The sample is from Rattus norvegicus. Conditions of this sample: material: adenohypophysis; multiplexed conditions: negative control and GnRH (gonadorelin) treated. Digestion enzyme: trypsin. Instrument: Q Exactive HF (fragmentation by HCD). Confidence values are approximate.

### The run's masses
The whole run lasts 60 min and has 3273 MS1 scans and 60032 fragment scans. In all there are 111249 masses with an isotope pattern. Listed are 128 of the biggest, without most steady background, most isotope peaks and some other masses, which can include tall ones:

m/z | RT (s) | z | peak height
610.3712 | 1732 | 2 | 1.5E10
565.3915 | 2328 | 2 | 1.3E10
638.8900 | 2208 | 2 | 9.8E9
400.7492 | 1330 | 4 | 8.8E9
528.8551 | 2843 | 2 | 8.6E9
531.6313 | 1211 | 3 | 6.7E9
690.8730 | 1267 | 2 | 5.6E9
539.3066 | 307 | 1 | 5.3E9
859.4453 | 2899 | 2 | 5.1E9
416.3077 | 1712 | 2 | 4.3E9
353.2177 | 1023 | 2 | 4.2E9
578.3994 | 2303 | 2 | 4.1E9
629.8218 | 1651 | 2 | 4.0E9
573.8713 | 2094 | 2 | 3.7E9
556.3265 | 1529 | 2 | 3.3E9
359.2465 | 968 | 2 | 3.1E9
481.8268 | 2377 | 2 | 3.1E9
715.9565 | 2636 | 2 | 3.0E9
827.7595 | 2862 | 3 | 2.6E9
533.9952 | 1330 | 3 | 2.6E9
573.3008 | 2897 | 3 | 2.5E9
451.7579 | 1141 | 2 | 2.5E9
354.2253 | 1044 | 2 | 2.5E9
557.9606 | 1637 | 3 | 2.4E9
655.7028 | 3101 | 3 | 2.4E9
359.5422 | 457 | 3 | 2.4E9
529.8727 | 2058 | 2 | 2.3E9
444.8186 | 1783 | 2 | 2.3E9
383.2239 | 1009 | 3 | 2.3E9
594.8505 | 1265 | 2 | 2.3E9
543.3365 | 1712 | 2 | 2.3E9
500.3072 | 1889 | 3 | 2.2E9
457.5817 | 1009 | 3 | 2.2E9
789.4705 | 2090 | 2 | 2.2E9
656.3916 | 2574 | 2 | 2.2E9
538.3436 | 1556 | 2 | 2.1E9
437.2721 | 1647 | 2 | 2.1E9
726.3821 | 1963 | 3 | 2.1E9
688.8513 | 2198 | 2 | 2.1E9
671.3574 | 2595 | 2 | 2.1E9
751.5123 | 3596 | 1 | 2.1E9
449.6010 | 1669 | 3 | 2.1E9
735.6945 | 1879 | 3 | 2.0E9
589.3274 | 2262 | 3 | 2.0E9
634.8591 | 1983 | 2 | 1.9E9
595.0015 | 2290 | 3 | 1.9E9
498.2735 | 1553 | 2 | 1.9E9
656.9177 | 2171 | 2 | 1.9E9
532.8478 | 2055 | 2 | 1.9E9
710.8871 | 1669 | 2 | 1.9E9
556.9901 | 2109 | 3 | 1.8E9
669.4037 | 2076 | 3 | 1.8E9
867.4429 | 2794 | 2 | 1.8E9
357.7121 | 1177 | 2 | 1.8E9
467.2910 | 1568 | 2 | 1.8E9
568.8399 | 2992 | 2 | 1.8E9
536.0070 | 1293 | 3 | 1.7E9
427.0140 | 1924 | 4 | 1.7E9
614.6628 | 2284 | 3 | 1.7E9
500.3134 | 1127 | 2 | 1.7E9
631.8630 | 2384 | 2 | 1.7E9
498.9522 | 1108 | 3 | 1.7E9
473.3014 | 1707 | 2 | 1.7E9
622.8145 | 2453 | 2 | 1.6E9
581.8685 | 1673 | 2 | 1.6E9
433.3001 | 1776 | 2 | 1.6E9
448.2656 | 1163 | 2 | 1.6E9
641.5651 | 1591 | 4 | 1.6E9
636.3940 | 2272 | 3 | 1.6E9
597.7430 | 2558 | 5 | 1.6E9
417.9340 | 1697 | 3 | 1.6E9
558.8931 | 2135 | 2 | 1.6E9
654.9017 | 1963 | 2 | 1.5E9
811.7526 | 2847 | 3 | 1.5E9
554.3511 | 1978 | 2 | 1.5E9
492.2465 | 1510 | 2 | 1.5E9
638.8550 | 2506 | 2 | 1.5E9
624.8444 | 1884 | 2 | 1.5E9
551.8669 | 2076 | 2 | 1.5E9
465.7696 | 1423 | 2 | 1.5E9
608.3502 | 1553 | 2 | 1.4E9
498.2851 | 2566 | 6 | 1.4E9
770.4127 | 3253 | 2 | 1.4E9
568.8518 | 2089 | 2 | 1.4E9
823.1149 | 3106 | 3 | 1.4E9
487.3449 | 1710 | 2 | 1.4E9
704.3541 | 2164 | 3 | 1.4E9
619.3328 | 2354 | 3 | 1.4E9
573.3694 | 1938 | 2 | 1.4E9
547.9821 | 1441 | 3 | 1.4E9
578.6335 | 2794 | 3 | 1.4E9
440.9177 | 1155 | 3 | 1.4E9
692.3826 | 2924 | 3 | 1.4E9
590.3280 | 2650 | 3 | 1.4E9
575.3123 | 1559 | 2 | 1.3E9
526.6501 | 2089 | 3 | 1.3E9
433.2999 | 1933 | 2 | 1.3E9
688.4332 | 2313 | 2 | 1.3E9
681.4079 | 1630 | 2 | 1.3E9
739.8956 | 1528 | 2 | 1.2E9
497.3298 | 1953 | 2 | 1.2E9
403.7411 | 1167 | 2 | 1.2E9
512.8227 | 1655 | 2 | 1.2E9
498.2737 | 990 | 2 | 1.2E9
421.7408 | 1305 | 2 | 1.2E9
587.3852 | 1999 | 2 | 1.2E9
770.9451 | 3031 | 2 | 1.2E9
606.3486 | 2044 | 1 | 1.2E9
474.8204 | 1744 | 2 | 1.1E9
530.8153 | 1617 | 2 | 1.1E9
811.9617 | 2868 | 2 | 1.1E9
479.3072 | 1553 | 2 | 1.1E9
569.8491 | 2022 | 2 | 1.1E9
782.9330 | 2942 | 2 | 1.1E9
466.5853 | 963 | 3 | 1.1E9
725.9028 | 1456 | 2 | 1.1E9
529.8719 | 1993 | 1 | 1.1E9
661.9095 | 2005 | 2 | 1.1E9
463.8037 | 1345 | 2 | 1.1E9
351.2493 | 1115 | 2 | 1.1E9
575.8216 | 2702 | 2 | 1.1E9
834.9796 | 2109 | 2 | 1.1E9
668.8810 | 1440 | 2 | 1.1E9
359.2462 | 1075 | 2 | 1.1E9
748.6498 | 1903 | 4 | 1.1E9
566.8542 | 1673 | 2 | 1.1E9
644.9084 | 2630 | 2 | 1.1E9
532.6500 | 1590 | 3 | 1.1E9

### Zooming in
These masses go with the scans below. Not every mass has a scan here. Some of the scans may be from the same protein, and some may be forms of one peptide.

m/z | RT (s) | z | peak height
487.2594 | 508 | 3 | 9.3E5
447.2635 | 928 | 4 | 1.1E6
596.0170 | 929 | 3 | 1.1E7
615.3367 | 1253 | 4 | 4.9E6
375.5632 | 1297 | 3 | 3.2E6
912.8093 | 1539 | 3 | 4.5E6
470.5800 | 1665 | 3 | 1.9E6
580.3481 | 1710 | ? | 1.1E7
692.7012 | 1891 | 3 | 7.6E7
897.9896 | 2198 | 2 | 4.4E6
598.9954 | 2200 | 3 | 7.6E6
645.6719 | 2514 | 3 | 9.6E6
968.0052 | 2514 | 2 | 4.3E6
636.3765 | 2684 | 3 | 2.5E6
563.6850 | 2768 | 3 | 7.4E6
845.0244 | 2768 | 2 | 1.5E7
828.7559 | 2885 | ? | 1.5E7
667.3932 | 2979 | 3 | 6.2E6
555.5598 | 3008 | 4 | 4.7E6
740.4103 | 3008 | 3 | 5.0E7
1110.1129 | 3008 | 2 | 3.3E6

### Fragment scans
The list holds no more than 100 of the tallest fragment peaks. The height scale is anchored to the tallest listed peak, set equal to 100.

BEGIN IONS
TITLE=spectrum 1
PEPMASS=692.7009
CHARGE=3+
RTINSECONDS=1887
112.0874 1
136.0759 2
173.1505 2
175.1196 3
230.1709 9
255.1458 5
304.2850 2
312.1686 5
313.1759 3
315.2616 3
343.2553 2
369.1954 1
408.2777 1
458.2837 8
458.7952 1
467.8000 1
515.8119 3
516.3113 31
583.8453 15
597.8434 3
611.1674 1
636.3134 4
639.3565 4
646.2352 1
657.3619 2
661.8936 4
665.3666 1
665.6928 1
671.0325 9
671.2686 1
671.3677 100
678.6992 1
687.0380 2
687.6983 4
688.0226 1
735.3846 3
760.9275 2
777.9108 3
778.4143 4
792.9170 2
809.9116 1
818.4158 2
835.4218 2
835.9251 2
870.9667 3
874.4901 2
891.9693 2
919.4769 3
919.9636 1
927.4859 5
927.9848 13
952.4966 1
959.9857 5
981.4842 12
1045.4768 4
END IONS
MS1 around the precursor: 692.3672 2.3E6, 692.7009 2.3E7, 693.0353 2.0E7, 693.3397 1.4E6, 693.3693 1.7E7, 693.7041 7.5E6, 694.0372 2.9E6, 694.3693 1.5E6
Interpretation: (tmt)-IDK(tmt)TDYM(ox)VGSYGPR
Match confidence: confident
Source protein: Rho GDP-dissociation inhibitor 1 (Arhgdia, Q5XI73)
Assigned peaks: R-NH3 immonium (112.0874), Y immonium (136.0759), y1 (175.1196), whole tag (230.1709), y2-NH3 (255.1458), y3-NH3 (312.1686), a1 (315.2616), b1 (343.2553), b3^2 (408.2777), b2 (458.2837), b4^2 (458.7952), b5^2 (516.3113), b6^2 (597.8434), y6 (636.3134), b7^2 (671.3677), y7 (735.3846), y12-CH4SO^2 (777.9108), y12-CH4SO^2 M+1 (778.4143), b10^2 (792.9170), y12^2 (809.9116), y8-CH4SO (818.4158), y9-CH4SO (981.4842), y9 (1045.4768)

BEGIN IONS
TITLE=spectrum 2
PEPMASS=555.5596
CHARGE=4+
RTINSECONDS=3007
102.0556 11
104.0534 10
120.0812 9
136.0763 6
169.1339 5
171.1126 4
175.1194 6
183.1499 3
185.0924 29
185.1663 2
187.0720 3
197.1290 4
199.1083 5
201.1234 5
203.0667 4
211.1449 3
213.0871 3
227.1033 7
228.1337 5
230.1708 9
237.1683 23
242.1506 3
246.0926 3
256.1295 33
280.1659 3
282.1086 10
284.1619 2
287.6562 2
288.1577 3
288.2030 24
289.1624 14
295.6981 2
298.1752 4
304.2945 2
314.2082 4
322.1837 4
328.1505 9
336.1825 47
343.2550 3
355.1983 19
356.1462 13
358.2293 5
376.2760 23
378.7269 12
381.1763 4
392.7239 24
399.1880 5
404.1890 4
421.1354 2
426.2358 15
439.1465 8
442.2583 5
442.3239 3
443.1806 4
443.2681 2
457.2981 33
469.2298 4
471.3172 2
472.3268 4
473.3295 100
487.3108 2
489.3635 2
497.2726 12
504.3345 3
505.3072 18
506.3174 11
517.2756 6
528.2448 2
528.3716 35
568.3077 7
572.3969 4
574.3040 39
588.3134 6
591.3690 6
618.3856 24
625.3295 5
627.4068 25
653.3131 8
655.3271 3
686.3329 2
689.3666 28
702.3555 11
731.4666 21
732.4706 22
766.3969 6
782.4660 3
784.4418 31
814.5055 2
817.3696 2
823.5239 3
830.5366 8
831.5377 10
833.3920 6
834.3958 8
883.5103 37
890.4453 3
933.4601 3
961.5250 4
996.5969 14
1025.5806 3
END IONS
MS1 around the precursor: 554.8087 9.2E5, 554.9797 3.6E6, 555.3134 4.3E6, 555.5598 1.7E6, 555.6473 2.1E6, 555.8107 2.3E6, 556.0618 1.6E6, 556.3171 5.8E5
Interpretation: (ac)-AAAVAAAGAGEPLSPEELVPK(tmt)
Match confidence: confident
Source protein: Mitochondrial import receptor subunit TOM22 homolog (Tomm22, Q75Q41)
Assigned peaks: E immonium (102.0556), b2 (185.0924), a3 (228.1337), whole tag (230.1708), y2^2 (237.1683), internal-AAV (242.1506), b3 (256.1295), internal-PLS-H2O (280.1659), internal-PLS (298.1752), b4 (355.1983), internal-PEE (356.1462), y1 (376.2760), b5 (426.2358), internal-SPEE (443.1806), internal-PEEL (469.2298), y2 (473.3295), b6 (497.2726), b7 (568.3077), y3 (572.3969), b8 (625.3295), internal-PLSPEE (653.3131)
Probably co-isolated: (tmt)-VAAFLDDLSQK(tmt)/3 at m/z 555.66, with b3 (471.3172), y2 (504.3345), y3 (591.3690), b4 (618.3856), b5 (731.4666), b7 (961.5250)

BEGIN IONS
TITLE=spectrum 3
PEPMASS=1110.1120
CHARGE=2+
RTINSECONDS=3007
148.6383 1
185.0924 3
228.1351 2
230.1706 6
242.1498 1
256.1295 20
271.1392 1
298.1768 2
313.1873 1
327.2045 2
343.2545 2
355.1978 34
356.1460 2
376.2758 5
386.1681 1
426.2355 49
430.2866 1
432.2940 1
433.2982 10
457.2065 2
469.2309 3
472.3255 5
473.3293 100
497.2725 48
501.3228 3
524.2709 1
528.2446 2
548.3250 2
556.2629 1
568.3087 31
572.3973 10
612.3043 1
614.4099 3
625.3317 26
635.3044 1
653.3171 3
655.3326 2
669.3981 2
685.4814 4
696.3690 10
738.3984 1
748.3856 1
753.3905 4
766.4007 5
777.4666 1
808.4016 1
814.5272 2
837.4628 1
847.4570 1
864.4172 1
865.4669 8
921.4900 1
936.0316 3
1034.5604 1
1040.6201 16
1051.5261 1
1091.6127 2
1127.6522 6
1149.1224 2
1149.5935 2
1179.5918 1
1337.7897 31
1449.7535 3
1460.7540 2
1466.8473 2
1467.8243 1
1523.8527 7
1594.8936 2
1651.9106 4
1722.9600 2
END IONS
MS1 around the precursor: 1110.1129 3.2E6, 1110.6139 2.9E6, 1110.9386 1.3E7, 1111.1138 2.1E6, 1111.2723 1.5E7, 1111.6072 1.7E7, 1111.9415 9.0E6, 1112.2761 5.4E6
The same neutral mass as scan 2, at another charge and at about the same time. Recurring here: scan 2's b4, b5, b6, b7, b8, y1, y2 and y3.
Interpretation: (ac)-AAAVAAAGAGEPLSPEELVPK(tmt)
Match confidence: confident
Source protein: Mitochondrial import receptor subunit TOM22 homolog (Tomm22, Q75Q41)
Assigned peaks: b2 (185.0924), a3 (228.1351), whole tag (230.1706), internal-AAV (242.1498), b3 (256.1295), internal-AAAG (271.1392), internal-PLS (298.1768), internal-AAVA (313.1873), a4 (327.2045), b4 (355.1978), internal-PEE (356.1460), y1 (376.2758), b5 (426.2355), internal-PEEL (469.2309), y2 (473.3293), b6 (497.2725), internal-PLSPE (524.2709), b7 (568.3087), y3 (572.3973), b8 (625.3317), internal-PLSPEE (653.3171), y10^2 (669.3981), y4 (685.4814), b9 (696.3690), b10 (753.3905), y5 (814.5272), b11-H2O (864.4172), y7 (1040.6201), y8 (1127.6522), b14 (1179.5918), y10 (1337.7897), y12 (1523.8527), y13 (1594.8936), y14 (1651.9106), y15 (1722.9600)

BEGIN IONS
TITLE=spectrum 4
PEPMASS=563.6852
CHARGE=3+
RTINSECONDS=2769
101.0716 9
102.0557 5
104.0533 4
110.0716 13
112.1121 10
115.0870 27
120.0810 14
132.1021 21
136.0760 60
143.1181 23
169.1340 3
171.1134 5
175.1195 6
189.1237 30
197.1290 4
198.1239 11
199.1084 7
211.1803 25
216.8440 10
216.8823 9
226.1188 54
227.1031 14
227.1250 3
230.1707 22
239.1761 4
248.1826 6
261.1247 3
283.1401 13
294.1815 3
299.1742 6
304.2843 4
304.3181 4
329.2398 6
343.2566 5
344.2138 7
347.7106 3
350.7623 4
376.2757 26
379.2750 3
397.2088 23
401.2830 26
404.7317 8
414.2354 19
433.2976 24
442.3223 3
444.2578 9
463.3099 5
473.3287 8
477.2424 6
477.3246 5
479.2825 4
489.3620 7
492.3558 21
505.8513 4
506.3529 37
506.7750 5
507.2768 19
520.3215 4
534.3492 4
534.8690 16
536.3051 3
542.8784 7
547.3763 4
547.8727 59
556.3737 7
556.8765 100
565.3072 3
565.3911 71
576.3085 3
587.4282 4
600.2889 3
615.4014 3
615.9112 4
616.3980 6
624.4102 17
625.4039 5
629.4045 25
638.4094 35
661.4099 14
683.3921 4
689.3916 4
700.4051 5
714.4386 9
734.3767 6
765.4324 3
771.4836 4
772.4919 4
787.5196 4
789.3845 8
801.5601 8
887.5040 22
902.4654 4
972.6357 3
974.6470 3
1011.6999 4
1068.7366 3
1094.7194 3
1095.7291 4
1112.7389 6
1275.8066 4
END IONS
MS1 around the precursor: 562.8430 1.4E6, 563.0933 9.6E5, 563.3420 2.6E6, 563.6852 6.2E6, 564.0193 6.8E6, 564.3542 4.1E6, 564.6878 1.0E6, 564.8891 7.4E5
Interpretation: (tmt)-K(tmt)LTPITYPQGL
Match confidence: confident
Source protein: Ras-related C3 botulinum toxin substrate 1 (Rac1, Q6RUV5)
Assigned peaks: Q immonium (101.0716), y1 (132.1021), Y immonium (136.0760), y2-H2O (171.1134), y2 (189.1237), whole tag (230.1707), internal-PQG (283.1401), y3-H2O (299.1742), b2^2 (350.7623), y4-NH3 (397.2088), b3^2 (401.2830), y4 (414.2354), b5^2 (506.3529), b6-H2O^2 (547.8727), b6^2 (556.8765), b1 (587.4282), b7-H2O^2 (629.4045), b7^2 (638.4094), b3 (801.5601), b5 (1011.6999), b6-NH3 (1095.7291), b6 (1112.7389), b7 (1275.8066)

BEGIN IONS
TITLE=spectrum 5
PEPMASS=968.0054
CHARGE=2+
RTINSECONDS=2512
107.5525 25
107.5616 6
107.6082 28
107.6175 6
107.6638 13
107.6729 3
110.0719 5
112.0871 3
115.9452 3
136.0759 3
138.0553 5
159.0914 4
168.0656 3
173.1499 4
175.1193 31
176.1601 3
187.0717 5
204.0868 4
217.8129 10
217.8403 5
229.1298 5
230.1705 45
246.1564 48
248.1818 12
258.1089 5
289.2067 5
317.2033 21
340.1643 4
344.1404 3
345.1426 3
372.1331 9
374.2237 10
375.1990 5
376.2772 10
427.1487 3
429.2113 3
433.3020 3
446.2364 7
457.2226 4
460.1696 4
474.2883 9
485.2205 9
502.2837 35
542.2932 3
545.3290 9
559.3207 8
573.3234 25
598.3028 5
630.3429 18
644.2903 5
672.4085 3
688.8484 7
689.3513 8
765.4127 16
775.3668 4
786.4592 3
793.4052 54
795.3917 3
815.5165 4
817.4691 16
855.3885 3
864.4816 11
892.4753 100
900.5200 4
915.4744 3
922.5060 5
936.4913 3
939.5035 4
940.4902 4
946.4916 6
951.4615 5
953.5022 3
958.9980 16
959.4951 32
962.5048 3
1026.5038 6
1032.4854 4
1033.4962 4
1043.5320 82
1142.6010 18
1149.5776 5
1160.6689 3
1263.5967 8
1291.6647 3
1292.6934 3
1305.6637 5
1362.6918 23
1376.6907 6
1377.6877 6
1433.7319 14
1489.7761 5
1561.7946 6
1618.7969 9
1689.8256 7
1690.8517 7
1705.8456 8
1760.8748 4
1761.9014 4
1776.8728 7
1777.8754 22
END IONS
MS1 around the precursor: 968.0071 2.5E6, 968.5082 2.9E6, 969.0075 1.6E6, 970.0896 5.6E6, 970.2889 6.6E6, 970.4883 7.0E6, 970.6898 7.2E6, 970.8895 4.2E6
Interpretation: (tmt)-SGQAGYVPC(cam)NILAEAR
Match confidence: confident
Source protein: Epidermal growth factor receptor kinase substrate 8-like protein 2 (Eps8l2_predicted, A6HXU8)
Assigned peaks: R-NH3 immonium (112.0871), Y immonium (136.0759), y1 (175.1193), y2-NH3 (229.1298), whole tag (230.1705), y2 (246.1564), a1 (289.2067), b1 (317.2033), internal-PC(cam)N (372.1331), b2 (374.2237), y3 (375.1990), y4-NH3 (429.2113), y4 (446.2364), a3 (474.2883), internal-PC(cam)NI (485.2205), b3 (502.2837), y5-NH3 (542.2932), a4 (545.3290), y5 (559.3207), b4 (573.3234), internal-PC(cam)NIL (598.3028), b5 (630.3429), y6 (672.4085), a6 (765.4127), y7 (786.4592), b6 (793.4052), a7 (864.4816), b7 (892.4753), y8 (946.4916), precursor-H2O^2 (958.9980), precursor-NH3^2 (959.4951), y9-NH3 (1026.5038), y9 (1043.5320), y10 (1142.6010), b9 (1149.5776), b10 (1263.5967), y11 (1305.6637), y12 (1362.6918), b11 (1376.6907), b11 M+1 (1377.6877), y13 (1433.7319), b12 (1489.7761), y14 (1561.7946), y15 (1618.7969), b14 (1689.8256), b15 (1760.8748)

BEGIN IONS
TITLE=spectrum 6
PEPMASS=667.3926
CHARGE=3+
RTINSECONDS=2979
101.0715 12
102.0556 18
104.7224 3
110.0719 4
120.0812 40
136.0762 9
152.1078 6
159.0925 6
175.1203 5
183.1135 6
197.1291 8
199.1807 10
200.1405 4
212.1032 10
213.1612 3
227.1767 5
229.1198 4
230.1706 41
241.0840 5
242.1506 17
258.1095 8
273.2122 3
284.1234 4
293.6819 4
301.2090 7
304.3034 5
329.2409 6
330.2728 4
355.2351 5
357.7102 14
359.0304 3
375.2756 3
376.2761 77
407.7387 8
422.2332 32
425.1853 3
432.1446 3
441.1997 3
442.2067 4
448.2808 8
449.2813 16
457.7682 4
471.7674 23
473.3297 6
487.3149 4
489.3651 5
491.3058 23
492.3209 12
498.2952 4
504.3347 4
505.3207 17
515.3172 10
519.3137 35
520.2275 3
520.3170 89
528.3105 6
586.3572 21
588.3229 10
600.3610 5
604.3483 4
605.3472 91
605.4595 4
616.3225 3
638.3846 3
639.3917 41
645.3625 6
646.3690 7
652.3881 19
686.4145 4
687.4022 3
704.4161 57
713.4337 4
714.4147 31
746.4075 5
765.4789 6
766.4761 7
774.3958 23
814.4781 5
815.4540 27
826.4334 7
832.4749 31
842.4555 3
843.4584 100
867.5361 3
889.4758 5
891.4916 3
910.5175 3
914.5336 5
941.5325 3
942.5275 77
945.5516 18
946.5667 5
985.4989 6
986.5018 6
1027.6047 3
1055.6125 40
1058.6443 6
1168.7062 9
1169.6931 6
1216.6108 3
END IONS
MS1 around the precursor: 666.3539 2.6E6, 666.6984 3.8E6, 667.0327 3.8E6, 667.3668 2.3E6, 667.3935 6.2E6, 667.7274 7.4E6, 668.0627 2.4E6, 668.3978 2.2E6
Interpretation: (tmt)-VWAQEVLLQVNDK(tmt)
Match confidence: confident
Source protein: Epidermal growth factor receptor kinase substrate 8-like protein 2 (Eps8l2_predicted, A6HXU8)
Assigned peaks: Q immonium (101.0715), E immonium (102.0556), W immonium (159.0925), internal-LL-CO (199.1807), internal-VL (213.1612), internal-LL (227.1767), internal-EV (229.1198), whole tag (230.1706), internal-LQ (242.1506), internal-QE (258.1095), b1 (329.2409), internal-LLQ (355.2351), y1 (376.2761), y5-H2O^2 (407.7387), y2 (491.3058), b2 (515.3172), b3 (586.3572), y3-NH3 (588.3229), y3 (605.3472), y4 (704.4161), b4 (714.4147), y5-NH3 (815.4540), b5-NH3 (826.4334), y5 (832.4749), b5 (843.4584), a6 (914.5336), b6 (942.5275), y6 (945.5516), b7 (1055.6125), y7 (1058.6443), b8 (1168.7062)

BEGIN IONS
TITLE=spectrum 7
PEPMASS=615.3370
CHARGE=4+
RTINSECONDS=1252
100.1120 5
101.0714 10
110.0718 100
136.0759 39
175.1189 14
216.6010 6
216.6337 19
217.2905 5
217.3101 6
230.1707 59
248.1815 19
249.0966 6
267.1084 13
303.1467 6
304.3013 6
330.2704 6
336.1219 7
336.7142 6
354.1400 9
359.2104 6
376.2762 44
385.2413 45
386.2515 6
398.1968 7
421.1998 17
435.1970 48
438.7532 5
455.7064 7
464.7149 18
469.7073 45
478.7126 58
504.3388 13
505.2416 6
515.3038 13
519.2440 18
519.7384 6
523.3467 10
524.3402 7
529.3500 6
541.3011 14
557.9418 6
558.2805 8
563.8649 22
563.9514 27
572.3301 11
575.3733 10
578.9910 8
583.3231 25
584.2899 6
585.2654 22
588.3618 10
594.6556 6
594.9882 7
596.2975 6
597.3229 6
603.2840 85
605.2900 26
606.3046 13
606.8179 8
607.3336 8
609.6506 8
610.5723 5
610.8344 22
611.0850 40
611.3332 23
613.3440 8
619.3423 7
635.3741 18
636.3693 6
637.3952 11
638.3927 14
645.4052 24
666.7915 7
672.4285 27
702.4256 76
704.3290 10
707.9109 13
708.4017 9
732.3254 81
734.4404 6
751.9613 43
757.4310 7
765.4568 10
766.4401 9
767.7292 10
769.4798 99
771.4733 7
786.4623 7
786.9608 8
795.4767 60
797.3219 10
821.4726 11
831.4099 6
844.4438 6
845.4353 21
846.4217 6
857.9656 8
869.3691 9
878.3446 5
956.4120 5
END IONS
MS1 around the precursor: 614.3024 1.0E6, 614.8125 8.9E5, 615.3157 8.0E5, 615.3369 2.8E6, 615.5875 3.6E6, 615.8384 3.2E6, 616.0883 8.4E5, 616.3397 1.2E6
Interpretation: (tmt)-EEDEHSVNYK(tmt)PPAQK(tmt)
Match confidence: confident
Source protein: Rho GDP-dissociation inhibitor 1 (Arhgdia, Q5XI73)
Assigned peaks: Q immonium (101.0714), H immonium (110.0718), Y immonium (136.0759), whole tag (230.1707), internal-EH-H2O (249.0966), internal-EH (267.1084), y4^2 (336.7142), internal-EHS (354.1400), b1 (359.2104), y1 (376.2762), y5^2 (385.2413), b5^2 (435.1970), b6-H2O^2 (469.7073), b6^2 (478.7126), y2 (504.3388), b7-H2O^2 (519.2440), y6^2 (563.8649), b10^3 (563.9514), y3 (575.3733), b8^2 (585.2654), b11^3 (596.2975), b3 (603.2840), precursor-H2O^4 (610.8344), precursor-NH3^4 (611.0850), precursor-NH3^4 M+1 (611.3332), y12^3 (619.3423), internal-NYK(tmt) (635.3741), y7^2 (645.4052), b9^2 (666.7915), y4 (672.4285), y8^2 (702.4256), a4 (704.3290), b4 (732.3254), internal-VNYK(tmt) (734.4404), y9^2 (751.9613), y5 (769.4798), y10-H2O^2 (786.4623), y10-NH3^2 (786.9608), y10^2 (795.4767), b10^2 (845.4353), b5 (869.3691), b6 (956.4120)

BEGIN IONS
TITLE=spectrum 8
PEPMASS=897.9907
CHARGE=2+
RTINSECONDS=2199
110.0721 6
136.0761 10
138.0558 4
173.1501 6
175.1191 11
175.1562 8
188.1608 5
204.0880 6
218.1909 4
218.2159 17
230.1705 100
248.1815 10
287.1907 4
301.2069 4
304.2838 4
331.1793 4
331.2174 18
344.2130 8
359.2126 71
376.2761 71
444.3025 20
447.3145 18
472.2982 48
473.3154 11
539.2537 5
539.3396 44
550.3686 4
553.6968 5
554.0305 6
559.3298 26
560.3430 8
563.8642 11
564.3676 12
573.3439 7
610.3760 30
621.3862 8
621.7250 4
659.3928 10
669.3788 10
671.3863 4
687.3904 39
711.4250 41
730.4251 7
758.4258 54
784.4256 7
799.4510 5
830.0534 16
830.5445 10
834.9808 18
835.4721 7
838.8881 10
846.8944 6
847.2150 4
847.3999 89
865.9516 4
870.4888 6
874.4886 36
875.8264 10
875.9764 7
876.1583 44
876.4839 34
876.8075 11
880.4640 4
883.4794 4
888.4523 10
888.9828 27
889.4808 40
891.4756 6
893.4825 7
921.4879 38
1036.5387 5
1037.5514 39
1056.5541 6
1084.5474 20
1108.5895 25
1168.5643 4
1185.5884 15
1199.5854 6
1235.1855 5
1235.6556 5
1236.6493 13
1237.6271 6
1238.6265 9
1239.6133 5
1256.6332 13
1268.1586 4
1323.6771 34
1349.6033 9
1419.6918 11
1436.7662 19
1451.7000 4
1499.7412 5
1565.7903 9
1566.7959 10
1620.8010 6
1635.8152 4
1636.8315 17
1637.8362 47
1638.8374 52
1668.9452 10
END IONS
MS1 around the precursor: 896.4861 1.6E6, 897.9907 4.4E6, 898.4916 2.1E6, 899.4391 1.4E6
Interpretation: (tmt)-EISQAYYTAYK(tmt)
Match confidence: confident
Source protein: Annexin A3 (Anxa3, P14669)
Assigned peaks: Y immonium (136.0761), whole tag (230.1705), a1 (331.2174), b1 (359.2126), y1 (376.2761), a2 (444.3025), b2 (472.2982), y2 (539.3396), b3 (559.3298), y3 (610.3760), a4 (659.3928), b4-H2O (669.3788), b4 (687.3904), y4 (711.4250), a5 (730.4251), b5 (758.4258), y5 (874.4886), precursor-H2O^2 (888.9828), precursor-NH3^2 (889.4808), b6 (921.4879), y6 (1037.5514), a7 (1056.5541), b7 (1084.5474), y7 (1108.5895), b8-NH3 (1168.5643), y8 (1236.6493), b9-H2O (1238.6265), b9-NH3 (1239.6133), b9 (1256.6332), y9 (1323.6771), b10 (1419.6918), y10 (1436.7662)

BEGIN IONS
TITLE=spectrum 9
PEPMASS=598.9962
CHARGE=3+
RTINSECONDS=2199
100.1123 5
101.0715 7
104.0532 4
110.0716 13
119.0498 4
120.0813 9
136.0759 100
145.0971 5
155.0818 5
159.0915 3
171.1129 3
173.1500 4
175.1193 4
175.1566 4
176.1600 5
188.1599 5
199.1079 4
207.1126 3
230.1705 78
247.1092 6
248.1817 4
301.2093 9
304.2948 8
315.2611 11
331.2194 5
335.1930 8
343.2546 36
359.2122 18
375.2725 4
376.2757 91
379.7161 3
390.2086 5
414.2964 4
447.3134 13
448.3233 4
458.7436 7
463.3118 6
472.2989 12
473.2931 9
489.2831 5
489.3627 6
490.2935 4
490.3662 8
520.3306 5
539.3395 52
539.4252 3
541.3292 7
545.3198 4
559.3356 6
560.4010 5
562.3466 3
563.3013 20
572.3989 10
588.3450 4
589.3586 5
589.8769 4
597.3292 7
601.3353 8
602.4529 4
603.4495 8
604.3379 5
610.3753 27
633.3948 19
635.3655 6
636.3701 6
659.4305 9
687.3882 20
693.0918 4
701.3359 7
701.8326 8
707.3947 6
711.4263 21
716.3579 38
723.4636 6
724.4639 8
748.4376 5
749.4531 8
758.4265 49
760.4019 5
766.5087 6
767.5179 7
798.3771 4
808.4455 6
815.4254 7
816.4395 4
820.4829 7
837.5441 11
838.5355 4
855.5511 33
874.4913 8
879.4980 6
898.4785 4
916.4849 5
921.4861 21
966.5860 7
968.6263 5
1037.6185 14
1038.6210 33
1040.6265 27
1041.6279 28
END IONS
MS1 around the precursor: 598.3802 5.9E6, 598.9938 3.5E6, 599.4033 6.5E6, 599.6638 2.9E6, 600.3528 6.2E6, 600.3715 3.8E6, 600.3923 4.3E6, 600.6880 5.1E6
The same neutral mass as scan 8, in a different charge state and at about the same time. Shared peaks include that scan's b4, b5, b6, y1, y2, y3, y4 and y5.
Interpretation: (tmt)-EISQAYYTAYK(tmt)
Match confidence: confident
Source protein: Annexin A3 (Anxa3, P14669)
Assigned peaks: Q immonium (101.0715), Y immonium (136.0759), whole tag (230.1705), a1 (331.2194), b1 (359.2122), y1 (376.2757), b2 (472.2989), y2 (539.3395), b3 (559.3356), y3 (610.3753), b4 (687.3882), y4 (711.4263), b5 (758.4265), y5 (874.4913), b6 (921.4861)

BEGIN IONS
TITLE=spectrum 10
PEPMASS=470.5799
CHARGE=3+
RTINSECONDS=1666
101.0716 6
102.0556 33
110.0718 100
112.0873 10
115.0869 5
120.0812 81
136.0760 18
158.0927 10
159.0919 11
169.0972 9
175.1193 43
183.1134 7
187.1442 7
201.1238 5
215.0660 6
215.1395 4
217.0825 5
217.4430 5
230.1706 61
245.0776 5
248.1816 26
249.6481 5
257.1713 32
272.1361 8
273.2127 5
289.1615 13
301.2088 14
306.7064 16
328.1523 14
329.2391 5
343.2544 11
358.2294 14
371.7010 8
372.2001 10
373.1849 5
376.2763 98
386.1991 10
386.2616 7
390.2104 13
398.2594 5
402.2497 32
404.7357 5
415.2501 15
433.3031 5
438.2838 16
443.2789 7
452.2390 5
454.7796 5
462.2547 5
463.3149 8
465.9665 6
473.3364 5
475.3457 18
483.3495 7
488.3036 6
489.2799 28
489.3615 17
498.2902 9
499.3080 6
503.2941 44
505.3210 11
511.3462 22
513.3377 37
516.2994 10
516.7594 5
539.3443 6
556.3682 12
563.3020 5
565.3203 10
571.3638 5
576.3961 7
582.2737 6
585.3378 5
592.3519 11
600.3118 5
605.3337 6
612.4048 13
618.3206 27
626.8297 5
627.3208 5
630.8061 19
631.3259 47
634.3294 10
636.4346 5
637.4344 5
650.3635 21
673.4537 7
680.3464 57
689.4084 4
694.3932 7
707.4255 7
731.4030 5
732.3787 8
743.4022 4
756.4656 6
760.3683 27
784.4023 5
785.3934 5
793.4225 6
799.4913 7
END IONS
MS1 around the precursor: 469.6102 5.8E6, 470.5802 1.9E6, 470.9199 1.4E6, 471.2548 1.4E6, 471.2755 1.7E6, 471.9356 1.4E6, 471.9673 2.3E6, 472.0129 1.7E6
Interpretation: (tmt)-GAGTDEFTLNR
Match confidence: confident
Source protein: Annexin A3 (Anxa3, P14669)
Assigned peaks: E immonium (102.0556), R-NH3 immonium (112.0873), F immonium (120.0812), y1-NH3 (158.0927), y1 (175.1193), whole tag (230.1706), y2-NH3 (272.1361), y2 (289.1615), b2 (358.2294), y6^2 (390.2104), y3 (402.2497), b3 (415.2501), a4 (488.3036), b4-H2O (498.2902), y4 (503.2941), b4 (516.2994), b5 (631.3259), y5 (650.3635), a6 (732.3787), b6 (760.3683)

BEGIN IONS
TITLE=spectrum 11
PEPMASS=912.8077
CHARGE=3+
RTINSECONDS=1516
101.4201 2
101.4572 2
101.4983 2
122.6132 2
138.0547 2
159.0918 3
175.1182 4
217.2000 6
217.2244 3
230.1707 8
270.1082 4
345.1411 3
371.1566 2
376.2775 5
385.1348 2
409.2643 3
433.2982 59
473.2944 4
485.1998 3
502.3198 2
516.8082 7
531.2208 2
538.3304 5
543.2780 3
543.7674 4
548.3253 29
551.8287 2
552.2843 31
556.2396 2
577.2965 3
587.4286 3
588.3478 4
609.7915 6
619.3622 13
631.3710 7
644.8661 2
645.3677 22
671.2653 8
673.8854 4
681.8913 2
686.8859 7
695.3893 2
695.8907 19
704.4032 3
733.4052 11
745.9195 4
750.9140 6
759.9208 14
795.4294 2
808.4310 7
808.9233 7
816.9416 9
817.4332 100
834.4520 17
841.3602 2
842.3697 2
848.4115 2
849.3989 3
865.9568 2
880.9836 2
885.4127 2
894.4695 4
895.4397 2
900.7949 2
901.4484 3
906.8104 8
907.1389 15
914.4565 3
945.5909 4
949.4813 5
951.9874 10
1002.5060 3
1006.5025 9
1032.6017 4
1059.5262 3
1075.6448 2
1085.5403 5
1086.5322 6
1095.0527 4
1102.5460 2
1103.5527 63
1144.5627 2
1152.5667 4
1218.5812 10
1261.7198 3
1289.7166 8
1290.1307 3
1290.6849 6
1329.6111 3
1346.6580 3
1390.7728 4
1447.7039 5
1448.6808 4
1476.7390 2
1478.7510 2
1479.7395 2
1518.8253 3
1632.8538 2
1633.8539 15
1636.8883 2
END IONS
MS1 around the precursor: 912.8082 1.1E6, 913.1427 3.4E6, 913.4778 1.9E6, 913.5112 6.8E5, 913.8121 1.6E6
Interpretation: (tmt)-K(tmt)TEQSAWTQDPGDTNAN(deam)GK(tmt)
Match confidence: confident
Source protein: Protein LYRIC (Mtdh, Q9Z1W6)
Assigned peaks: W immonium (159.0918), whole tag (230.1707), internal-DPG (270.1082), internal-EQS (345.1411), internal-PGDT (371.1566), y1 (376.2775), internal-DPGD (385.1348), b3^2 (409.2643), y2 (433.2982), b4^2 (473.2944), internal-PGDTN (485.1998), b5^2 (516.8082), internal-WTQD (531.2208), y9-H2O^2 (543.2780), y9-NH3^2 (543.7674), y3 (548.3253), y9^2 (552.2843), internal-PGDTNA (556.2396), b1 (587.4286), y10^2 (609.7915), y4 (619.3622), b7^2 (645.3677), b8-H2O^2 (686.8859), b8^2 (695.8907), y5 (733.4052), b9-H2O^2 (750.9140), b9^2 (759.9208), b10-H2O^2 (808.4310), b10-NH3^2 (808.9233), b10^2 (817.4332), y6 (834.4520), b11^2 (865.9568), b12^2 (894.4695), precursor-H2O^3 (906.8104), precursor-NH3^3 (907.1389), b4 (945.5909), y7 (949.4813), b13^2 (951.9874), b14^2 (1002.5060), y8 (1006.5025), b5 (1032.6017), b15^2 (1059.5262), y9-H2O (1085.5403), y9-NH3 (1086.5322), b16^2 (1095.0527), y9 (1103.5527), b17^2 (1152.5667), y10 (1218.5812), b7 (1289.7166), y11-NH3 (1329.6111), y11 (1346.6580), b8 (1390.7728), y12 (1447.7039), b9 (1518.8253), b10 (1633.8539)

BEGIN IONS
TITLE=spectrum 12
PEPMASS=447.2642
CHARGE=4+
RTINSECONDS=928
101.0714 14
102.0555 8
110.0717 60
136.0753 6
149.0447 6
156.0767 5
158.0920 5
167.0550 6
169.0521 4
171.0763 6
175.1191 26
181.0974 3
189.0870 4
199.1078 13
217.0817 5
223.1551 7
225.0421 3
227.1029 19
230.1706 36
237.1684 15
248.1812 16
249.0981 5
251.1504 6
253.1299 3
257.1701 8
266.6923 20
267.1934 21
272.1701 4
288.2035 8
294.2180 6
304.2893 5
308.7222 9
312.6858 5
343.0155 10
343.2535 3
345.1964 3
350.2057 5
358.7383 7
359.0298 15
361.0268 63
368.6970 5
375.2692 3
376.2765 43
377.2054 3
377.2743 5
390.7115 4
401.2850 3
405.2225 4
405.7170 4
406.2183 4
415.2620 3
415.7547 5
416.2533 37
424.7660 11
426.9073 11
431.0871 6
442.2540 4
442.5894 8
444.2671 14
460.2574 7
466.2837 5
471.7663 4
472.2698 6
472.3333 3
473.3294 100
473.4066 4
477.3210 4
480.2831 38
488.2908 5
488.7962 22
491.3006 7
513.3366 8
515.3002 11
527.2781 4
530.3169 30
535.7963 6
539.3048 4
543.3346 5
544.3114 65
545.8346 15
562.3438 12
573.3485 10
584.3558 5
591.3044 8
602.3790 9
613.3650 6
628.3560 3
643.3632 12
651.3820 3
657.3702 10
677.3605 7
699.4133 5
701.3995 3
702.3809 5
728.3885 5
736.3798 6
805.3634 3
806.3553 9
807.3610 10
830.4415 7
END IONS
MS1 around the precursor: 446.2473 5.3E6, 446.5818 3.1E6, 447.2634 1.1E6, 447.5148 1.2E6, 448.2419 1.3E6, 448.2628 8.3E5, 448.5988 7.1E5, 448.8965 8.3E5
Interpretation: (tmt)-K(tmt)EDQQPEPK(tmt)
Match confidence: confident
Source protein: Small ArfGAP 1 (Smap1, A0ABK0L9X6)
Assigned peaks: Q immonium (101.0714), E immonium (102.0555), whole tag (230.1706), y2^2 (237.1684), b1^2 (294.2180), b2^2 (358.7383), y1 (376.2765), b3^2 (416.2533), b4-NH3^2 (471.7663), y2 (473.3294), b4^2 (480.2831), y7-NH3^2 (527.2781), b5^2 (544.3114), y3-H2O (584.3558), y8-H2O^2 (591.3044)

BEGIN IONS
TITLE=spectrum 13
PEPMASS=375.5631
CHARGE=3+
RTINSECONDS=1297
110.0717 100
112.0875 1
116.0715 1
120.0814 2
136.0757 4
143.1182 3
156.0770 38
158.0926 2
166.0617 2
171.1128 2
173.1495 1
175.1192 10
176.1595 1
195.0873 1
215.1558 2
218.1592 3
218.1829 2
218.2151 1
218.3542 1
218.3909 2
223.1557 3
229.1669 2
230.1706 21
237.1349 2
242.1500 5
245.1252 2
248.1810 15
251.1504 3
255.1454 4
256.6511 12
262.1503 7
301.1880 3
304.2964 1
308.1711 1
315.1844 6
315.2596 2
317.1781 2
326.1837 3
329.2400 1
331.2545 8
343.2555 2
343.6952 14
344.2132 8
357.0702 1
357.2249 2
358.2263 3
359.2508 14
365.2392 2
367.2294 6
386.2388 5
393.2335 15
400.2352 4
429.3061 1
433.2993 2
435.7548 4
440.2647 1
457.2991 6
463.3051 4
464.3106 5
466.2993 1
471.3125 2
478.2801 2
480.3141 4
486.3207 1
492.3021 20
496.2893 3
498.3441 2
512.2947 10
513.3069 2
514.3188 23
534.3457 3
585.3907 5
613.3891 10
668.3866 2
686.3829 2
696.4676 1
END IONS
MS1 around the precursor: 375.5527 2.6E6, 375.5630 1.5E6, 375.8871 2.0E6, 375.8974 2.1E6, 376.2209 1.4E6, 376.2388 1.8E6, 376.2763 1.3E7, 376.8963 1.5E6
Interpretation: (tmt)-NLGVHISR
Match confidence: confident
Source protein: Small ArfGAP 1 (Smap1, A0ABK0L9X6)
Assigned peaks: H immonium (110.0717), R-NH3 immonium (112.0875), internal-LG-CO (143.1182), y1-NH3 (158.0926), internal-LG (171.1128), y1 (175.1192), internal-HI-CO (223.1557), whole tag (230.1706), internal-VH (237.1349), y2-NH3 (245.1252), internal-HI (251.1504), y4^2 (256.6511), y2 (262.1503), y6-NH3^2 (326.1837), b1 (344.2132), y3-H2O (357.2249), a2 (429.3061), b2 (457.2991), a3 (486.3207), y4 (512.2947), b3 (514.3188), a4 (585.3907), b4 (613.3891), y6 (668.3866)

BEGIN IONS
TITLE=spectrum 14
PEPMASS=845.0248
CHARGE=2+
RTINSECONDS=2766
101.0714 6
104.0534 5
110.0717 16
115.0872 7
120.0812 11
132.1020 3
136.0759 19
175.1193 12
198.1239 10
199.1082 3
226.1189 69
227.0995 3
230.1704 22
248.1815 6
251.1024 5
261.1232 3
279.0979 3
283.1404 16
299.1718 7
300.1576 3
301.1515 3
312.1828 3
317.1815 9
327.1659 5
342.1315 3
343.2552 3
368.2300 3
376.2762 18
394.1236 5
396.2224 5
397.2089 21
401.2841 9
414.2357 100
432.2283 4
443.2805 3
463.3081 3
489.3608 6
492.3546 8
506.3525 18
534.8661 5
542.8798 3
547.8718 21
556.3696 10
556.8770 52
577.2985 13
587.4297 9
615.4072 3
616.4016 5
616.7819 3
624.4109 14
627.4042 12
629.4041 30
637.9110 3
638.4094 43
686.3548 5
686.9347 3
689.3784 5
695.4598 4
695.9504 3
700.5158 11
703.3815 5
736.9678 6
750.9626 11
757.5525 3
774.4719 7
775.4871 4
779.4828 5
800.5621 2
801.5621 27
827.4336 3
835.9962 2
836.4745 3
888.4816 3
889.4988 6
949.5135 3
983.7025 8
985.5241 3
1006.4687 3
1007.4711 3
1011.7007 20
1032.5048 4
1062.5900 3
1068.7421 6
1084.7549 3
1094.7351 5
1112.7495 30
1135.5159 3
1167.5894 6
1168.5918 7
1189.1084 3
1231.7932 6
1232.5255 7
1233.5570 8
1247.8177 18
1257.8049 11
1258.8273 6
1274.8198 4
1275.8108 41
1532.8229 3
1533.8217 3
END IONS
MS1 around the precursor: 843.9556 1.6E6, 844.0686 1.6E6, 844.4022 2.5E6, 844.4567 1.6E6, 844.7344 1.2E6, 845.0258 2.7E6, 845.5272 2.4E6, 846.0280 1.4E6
The same neutral mass as scan 4, at another charge and at about the same time. The peaks in common include that scan's b5, b5^2, b6, b6^2, b7, b7^2, y1 and y4.
Interpretation: (tmt)-K(tmt)LTPITYPQGL
Match confidence: confident
Source protein: Ras-related C3 botulinum toxin substrate 1 (Rac1, Q6RUV5)
Assigned peaks: Q immonium (101.0714), y1 (132.1020), Y immonium (136.0759), internal-PQ-CO (198.1239), internal-TP (199.1082), internal-PQ (226.1189), whole tag (230.1704), internal-YP (261.1232), internal-PQG (283.1404), y3-H2O (299.1718), y3-NH3 (300.1576), y3 (317.1815), y4-H2O (396.2224), y4-NH3 (397.2089), y4 (414.2357), b5^2 (506.3525), b6-H2O^2 (547.8718), b6^2 (556.8770), y5 (577.2985), b1 (587.4297), b7-H2O^2 (629.4041), b7^2 (638.4094), b8^2 (686.9347), b2 (700.5158), b9^2 (750.9626), b10^2 (779.4828), b3 (801.5621), y8 (888.4816), a5 (983.7025), b5 (1011.7007), a6 (1084.7549), b6-H2O (1094.7351), b6 (1112.7495), a7 (1247.8177), b7-H2O (1257.8049), b7 (1275.8108)

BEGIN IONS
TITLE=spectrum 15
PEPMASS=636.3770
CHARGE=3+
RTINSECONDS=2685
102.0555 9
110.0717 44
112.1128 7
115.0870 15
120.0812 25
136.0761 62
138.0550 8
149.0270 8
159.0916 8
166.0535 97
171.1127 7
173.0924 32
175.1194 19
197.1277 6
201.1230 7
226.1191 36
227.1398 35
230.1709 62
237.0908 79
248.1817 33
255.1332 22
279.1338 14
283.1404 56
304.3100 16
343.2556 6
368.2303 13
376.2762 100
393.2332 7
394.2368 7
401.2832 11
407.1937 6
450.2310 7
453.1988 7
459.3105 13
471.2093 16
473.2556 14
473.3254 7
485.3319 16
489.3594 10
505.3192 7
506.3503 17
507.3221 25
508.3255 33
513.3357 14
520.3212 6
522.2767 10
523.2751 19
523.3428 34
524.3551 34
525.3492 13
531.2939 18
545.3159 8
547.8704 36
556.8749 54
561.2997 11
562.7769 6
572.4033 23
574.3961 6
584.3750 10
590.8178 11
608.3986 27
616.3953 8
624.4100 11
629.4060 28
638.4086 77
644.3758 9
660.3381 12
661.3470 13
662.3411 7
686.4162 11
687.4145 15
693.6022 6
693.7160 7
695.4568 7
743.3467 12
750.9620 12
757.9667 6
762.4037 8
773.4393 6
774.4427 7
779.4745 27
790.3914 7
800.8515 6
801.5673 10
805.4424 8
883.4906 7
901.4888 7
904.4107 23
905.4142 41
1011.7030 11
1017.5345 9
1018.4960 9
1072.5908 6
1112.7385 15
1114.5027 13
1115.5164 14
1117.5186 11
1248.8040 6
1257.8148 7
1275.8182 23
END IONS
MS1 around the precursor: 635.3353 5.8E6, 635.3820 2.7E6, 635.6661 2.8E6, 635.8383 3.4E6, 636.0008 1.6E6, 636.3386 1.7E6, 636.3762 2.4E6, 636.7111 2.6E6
Compared with scan 14, the neutral mass is about 218.07 Da heavier. Recurring here: that scan's b5, b5^2, b6, b6^2, b7, b7^2, b9^2 and b10^2.
Interpretation: (tmt)-K(tmt)LTPITYPQGLAM(ox)
Match confidence: confident
Source protein: Ras-related C3 botulinum toxin substrate 1 (Rac1, Q6RUV5)
Assigned peaks: y1-CH4SO (102.0555), Y immonium (136.0761), y1 (166.0535), y2-CH4SO (173.0924), whole tag (230.1709), y2 (237.0908), internal-PQG (283.1404), b3^2 (401.2832), y4 (407.1937), b5^2 (506.3503), b6-H2O^2 (547.8704), b6^2 (556.8749), b7-H2O^2 (629.4060), b7^2 (638.4086), b9^2 (750.9620), b10^2 (779.4745), b3 (801.5673), b5 (1011.7030), b6 (1112.7385), b7-H2O (1257.8148), b7 (1275.8182)

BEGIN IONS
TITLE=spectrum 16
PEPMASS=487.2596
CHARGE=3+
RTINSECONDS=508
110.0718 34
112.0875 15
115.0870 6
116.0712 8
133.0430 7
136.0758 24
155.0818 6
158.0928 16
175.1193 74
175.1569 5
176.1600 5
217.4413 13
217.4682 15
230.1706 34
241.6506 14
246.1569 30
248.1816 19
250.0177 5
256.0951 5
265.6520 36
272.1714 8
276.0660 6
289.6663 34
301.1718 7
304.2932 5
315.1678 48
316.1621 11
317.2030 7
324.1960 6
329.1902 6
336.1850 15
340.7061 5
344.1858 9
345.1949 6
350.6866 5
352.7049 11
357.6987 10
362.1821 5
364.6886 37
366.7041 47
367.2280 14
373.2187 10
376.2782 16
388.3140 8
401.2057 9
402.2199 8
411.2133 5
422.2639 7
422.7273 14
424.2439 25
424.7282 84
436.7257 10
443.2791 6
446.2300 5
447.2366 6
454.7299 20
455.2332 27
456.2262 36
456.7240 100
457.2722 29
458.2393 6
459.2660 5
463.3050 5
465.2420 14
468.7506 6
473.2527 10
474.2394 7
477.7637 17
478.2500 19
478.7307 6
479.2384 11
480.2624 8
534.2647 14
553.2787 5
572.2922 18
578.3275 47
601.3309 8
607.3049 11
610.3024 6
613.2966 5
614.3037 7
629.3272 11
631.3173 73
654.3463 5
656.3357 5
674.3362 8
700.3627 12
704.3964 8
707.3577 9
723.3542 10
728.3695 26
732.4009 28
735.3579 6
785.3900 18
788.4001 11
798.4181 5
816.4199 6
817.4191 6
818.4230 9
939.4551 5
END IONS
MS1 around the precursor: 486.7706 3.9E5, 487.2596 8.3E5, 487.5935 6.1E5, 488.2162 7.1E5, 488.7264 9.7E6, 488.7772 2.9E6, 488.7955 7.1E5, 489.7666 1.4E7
Interpretation: (tmt)-HGPGPGPPSGGSAR
Match confidence: confident
Source protein: WT1 interacting protein (Wtip, F1LMC1)
Assigned peaks: H immonium (110.0718), R-NH3 immonium (112.0875), y1-NH3 (158.0928), y1 (175.1193), whole tag (230.1706), y2 (246.1569), b4^2 (289.6663), y7^2 (316.1621), b5-H2O^2 (329.1902), b6-H2O^2 (357.6987), y8^2 (364.6886), b6^2 (366.7041), b1 (367.2280), y5 (447.2366), y6 (534.2647), b4 (578.3275), y7 (631.3173), y8 (728.3695), b6 (732.4009), y9 (785.3900)

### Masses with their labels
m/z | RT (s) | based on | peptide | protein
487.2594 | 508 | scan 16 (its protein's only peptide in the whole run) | (tmt)-HGPGPGPPSGGSAR | Wtip (rests on one peptide)
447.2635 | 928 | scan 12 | (tmt)-K(tmt)EDQQPEPK(tmt) | Smap1
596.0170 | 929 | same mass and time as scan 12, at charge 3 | (tmt)-K(tmt)EDQQPEPK(tmt) | Smap1
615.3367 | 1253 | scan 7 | (tmt)-EEDEHSVNYK(tmt)PPAQK(tmt) | Arhgdia
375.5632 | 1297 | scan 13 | (tmt)-NLGVHISR | Smap1
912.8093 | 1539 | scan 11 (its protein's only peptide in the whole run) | (tmt)-K(tmt)TEQSAWTQDPGDTNAN(deam)GK(tmt) | Mtdh (rests on one peptide)
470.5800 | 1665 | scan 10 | (tmt)-GAGTDEFTLNR | Anxa3
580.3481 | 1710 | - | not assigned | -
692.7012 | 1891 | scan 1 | (tmt)-IDK(tmt)TDYM(ox)VGSYGPR | Arhgdia
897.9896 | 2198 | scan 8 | (tmt)-EISQAYYTAYK(tmt) | Anxa3
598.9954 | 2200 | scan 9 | (tmt)-EISQAYYTAYK(tmt) | Anxa3
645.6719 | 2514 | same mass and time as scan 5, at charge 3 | (tmt)-SGQAGYVPC(cam)NILAEAR | Epidermal growth factor receptor kinase substrate 8-like protein 2 (A6HXU8)
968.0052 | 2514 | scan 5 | (tmt)-SGQAGYVPC(cam)NILAEAR | Epidermal growth factor receptor kinase substrate 8-like protein 2 (A6HXU8)
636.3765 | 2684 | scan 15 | (tmt)-K(tmt)LTPITYPQGLAM(ox) | Rac1
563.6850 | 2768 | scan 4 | (tmt)-K(tmt)LTPITYPQGL | Rac1
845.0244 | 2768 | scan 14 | (tmt)-K(tmt)LTPITYPQGL | Rac1
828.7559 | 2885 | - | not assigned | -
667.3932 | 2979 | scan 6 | (tmt)-VWAQEVLLQVNDK(tmt) | Epidermal growth factor receptor kinase substrate 8-like protein 2 (A6HXU8)
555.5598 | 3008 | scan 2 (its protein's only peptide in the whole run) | (ac)-AAAVAAAGAGEPLSPEELVPK(tmt) | Tomm22 (rests on one peptide)
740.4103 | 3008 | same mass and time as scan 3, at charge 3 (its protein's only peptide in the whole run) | (ac)-AAAVAAAGAGEPLSPEELVPK(tmt) | Tomm22 (rests on one peptide)
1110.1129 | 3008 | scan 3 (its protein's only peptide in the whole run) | (ac)-AAAVAAAGAGEPLSPEELVPK(tmt) | Tomm22 (rests on one peptide)

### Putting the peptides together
- Scans 1 and 7: 2 peptides of Rho GDP-dissociation inhibitor 1 (Arhgdia, Q5XI73). These scans cover residues 19-33 and 139-152 of its 204 residues.
- Scans 4, 14 and 15: 2 peptides of Ras-related C3 botulinum toxin substrate 1 (Rac1, Q6RUV5). These scans cover residues 133-145 of its 192 residues.
- Scans 5 and 6: 2 peptides of Epidermal growth factor receptor kinase substrate 8-like protein 2 (Eps8l2_predicted, A6HXU8). These scans cover residues 87-99 and 552-567 of its 743 residues.
- Scans 8, 9 and 10: 2 peptides of Annexin A3 (Anxa3, P14669). These scans cover residues 128-138 and 265-275 of its 324 residues.
- Scans 12 and 13: 2 peptides of Small ArfGAP 1 (Smap1, A0ABK0L9X6). These scans cover residues 164-171 and 298-306 of its 569 residues.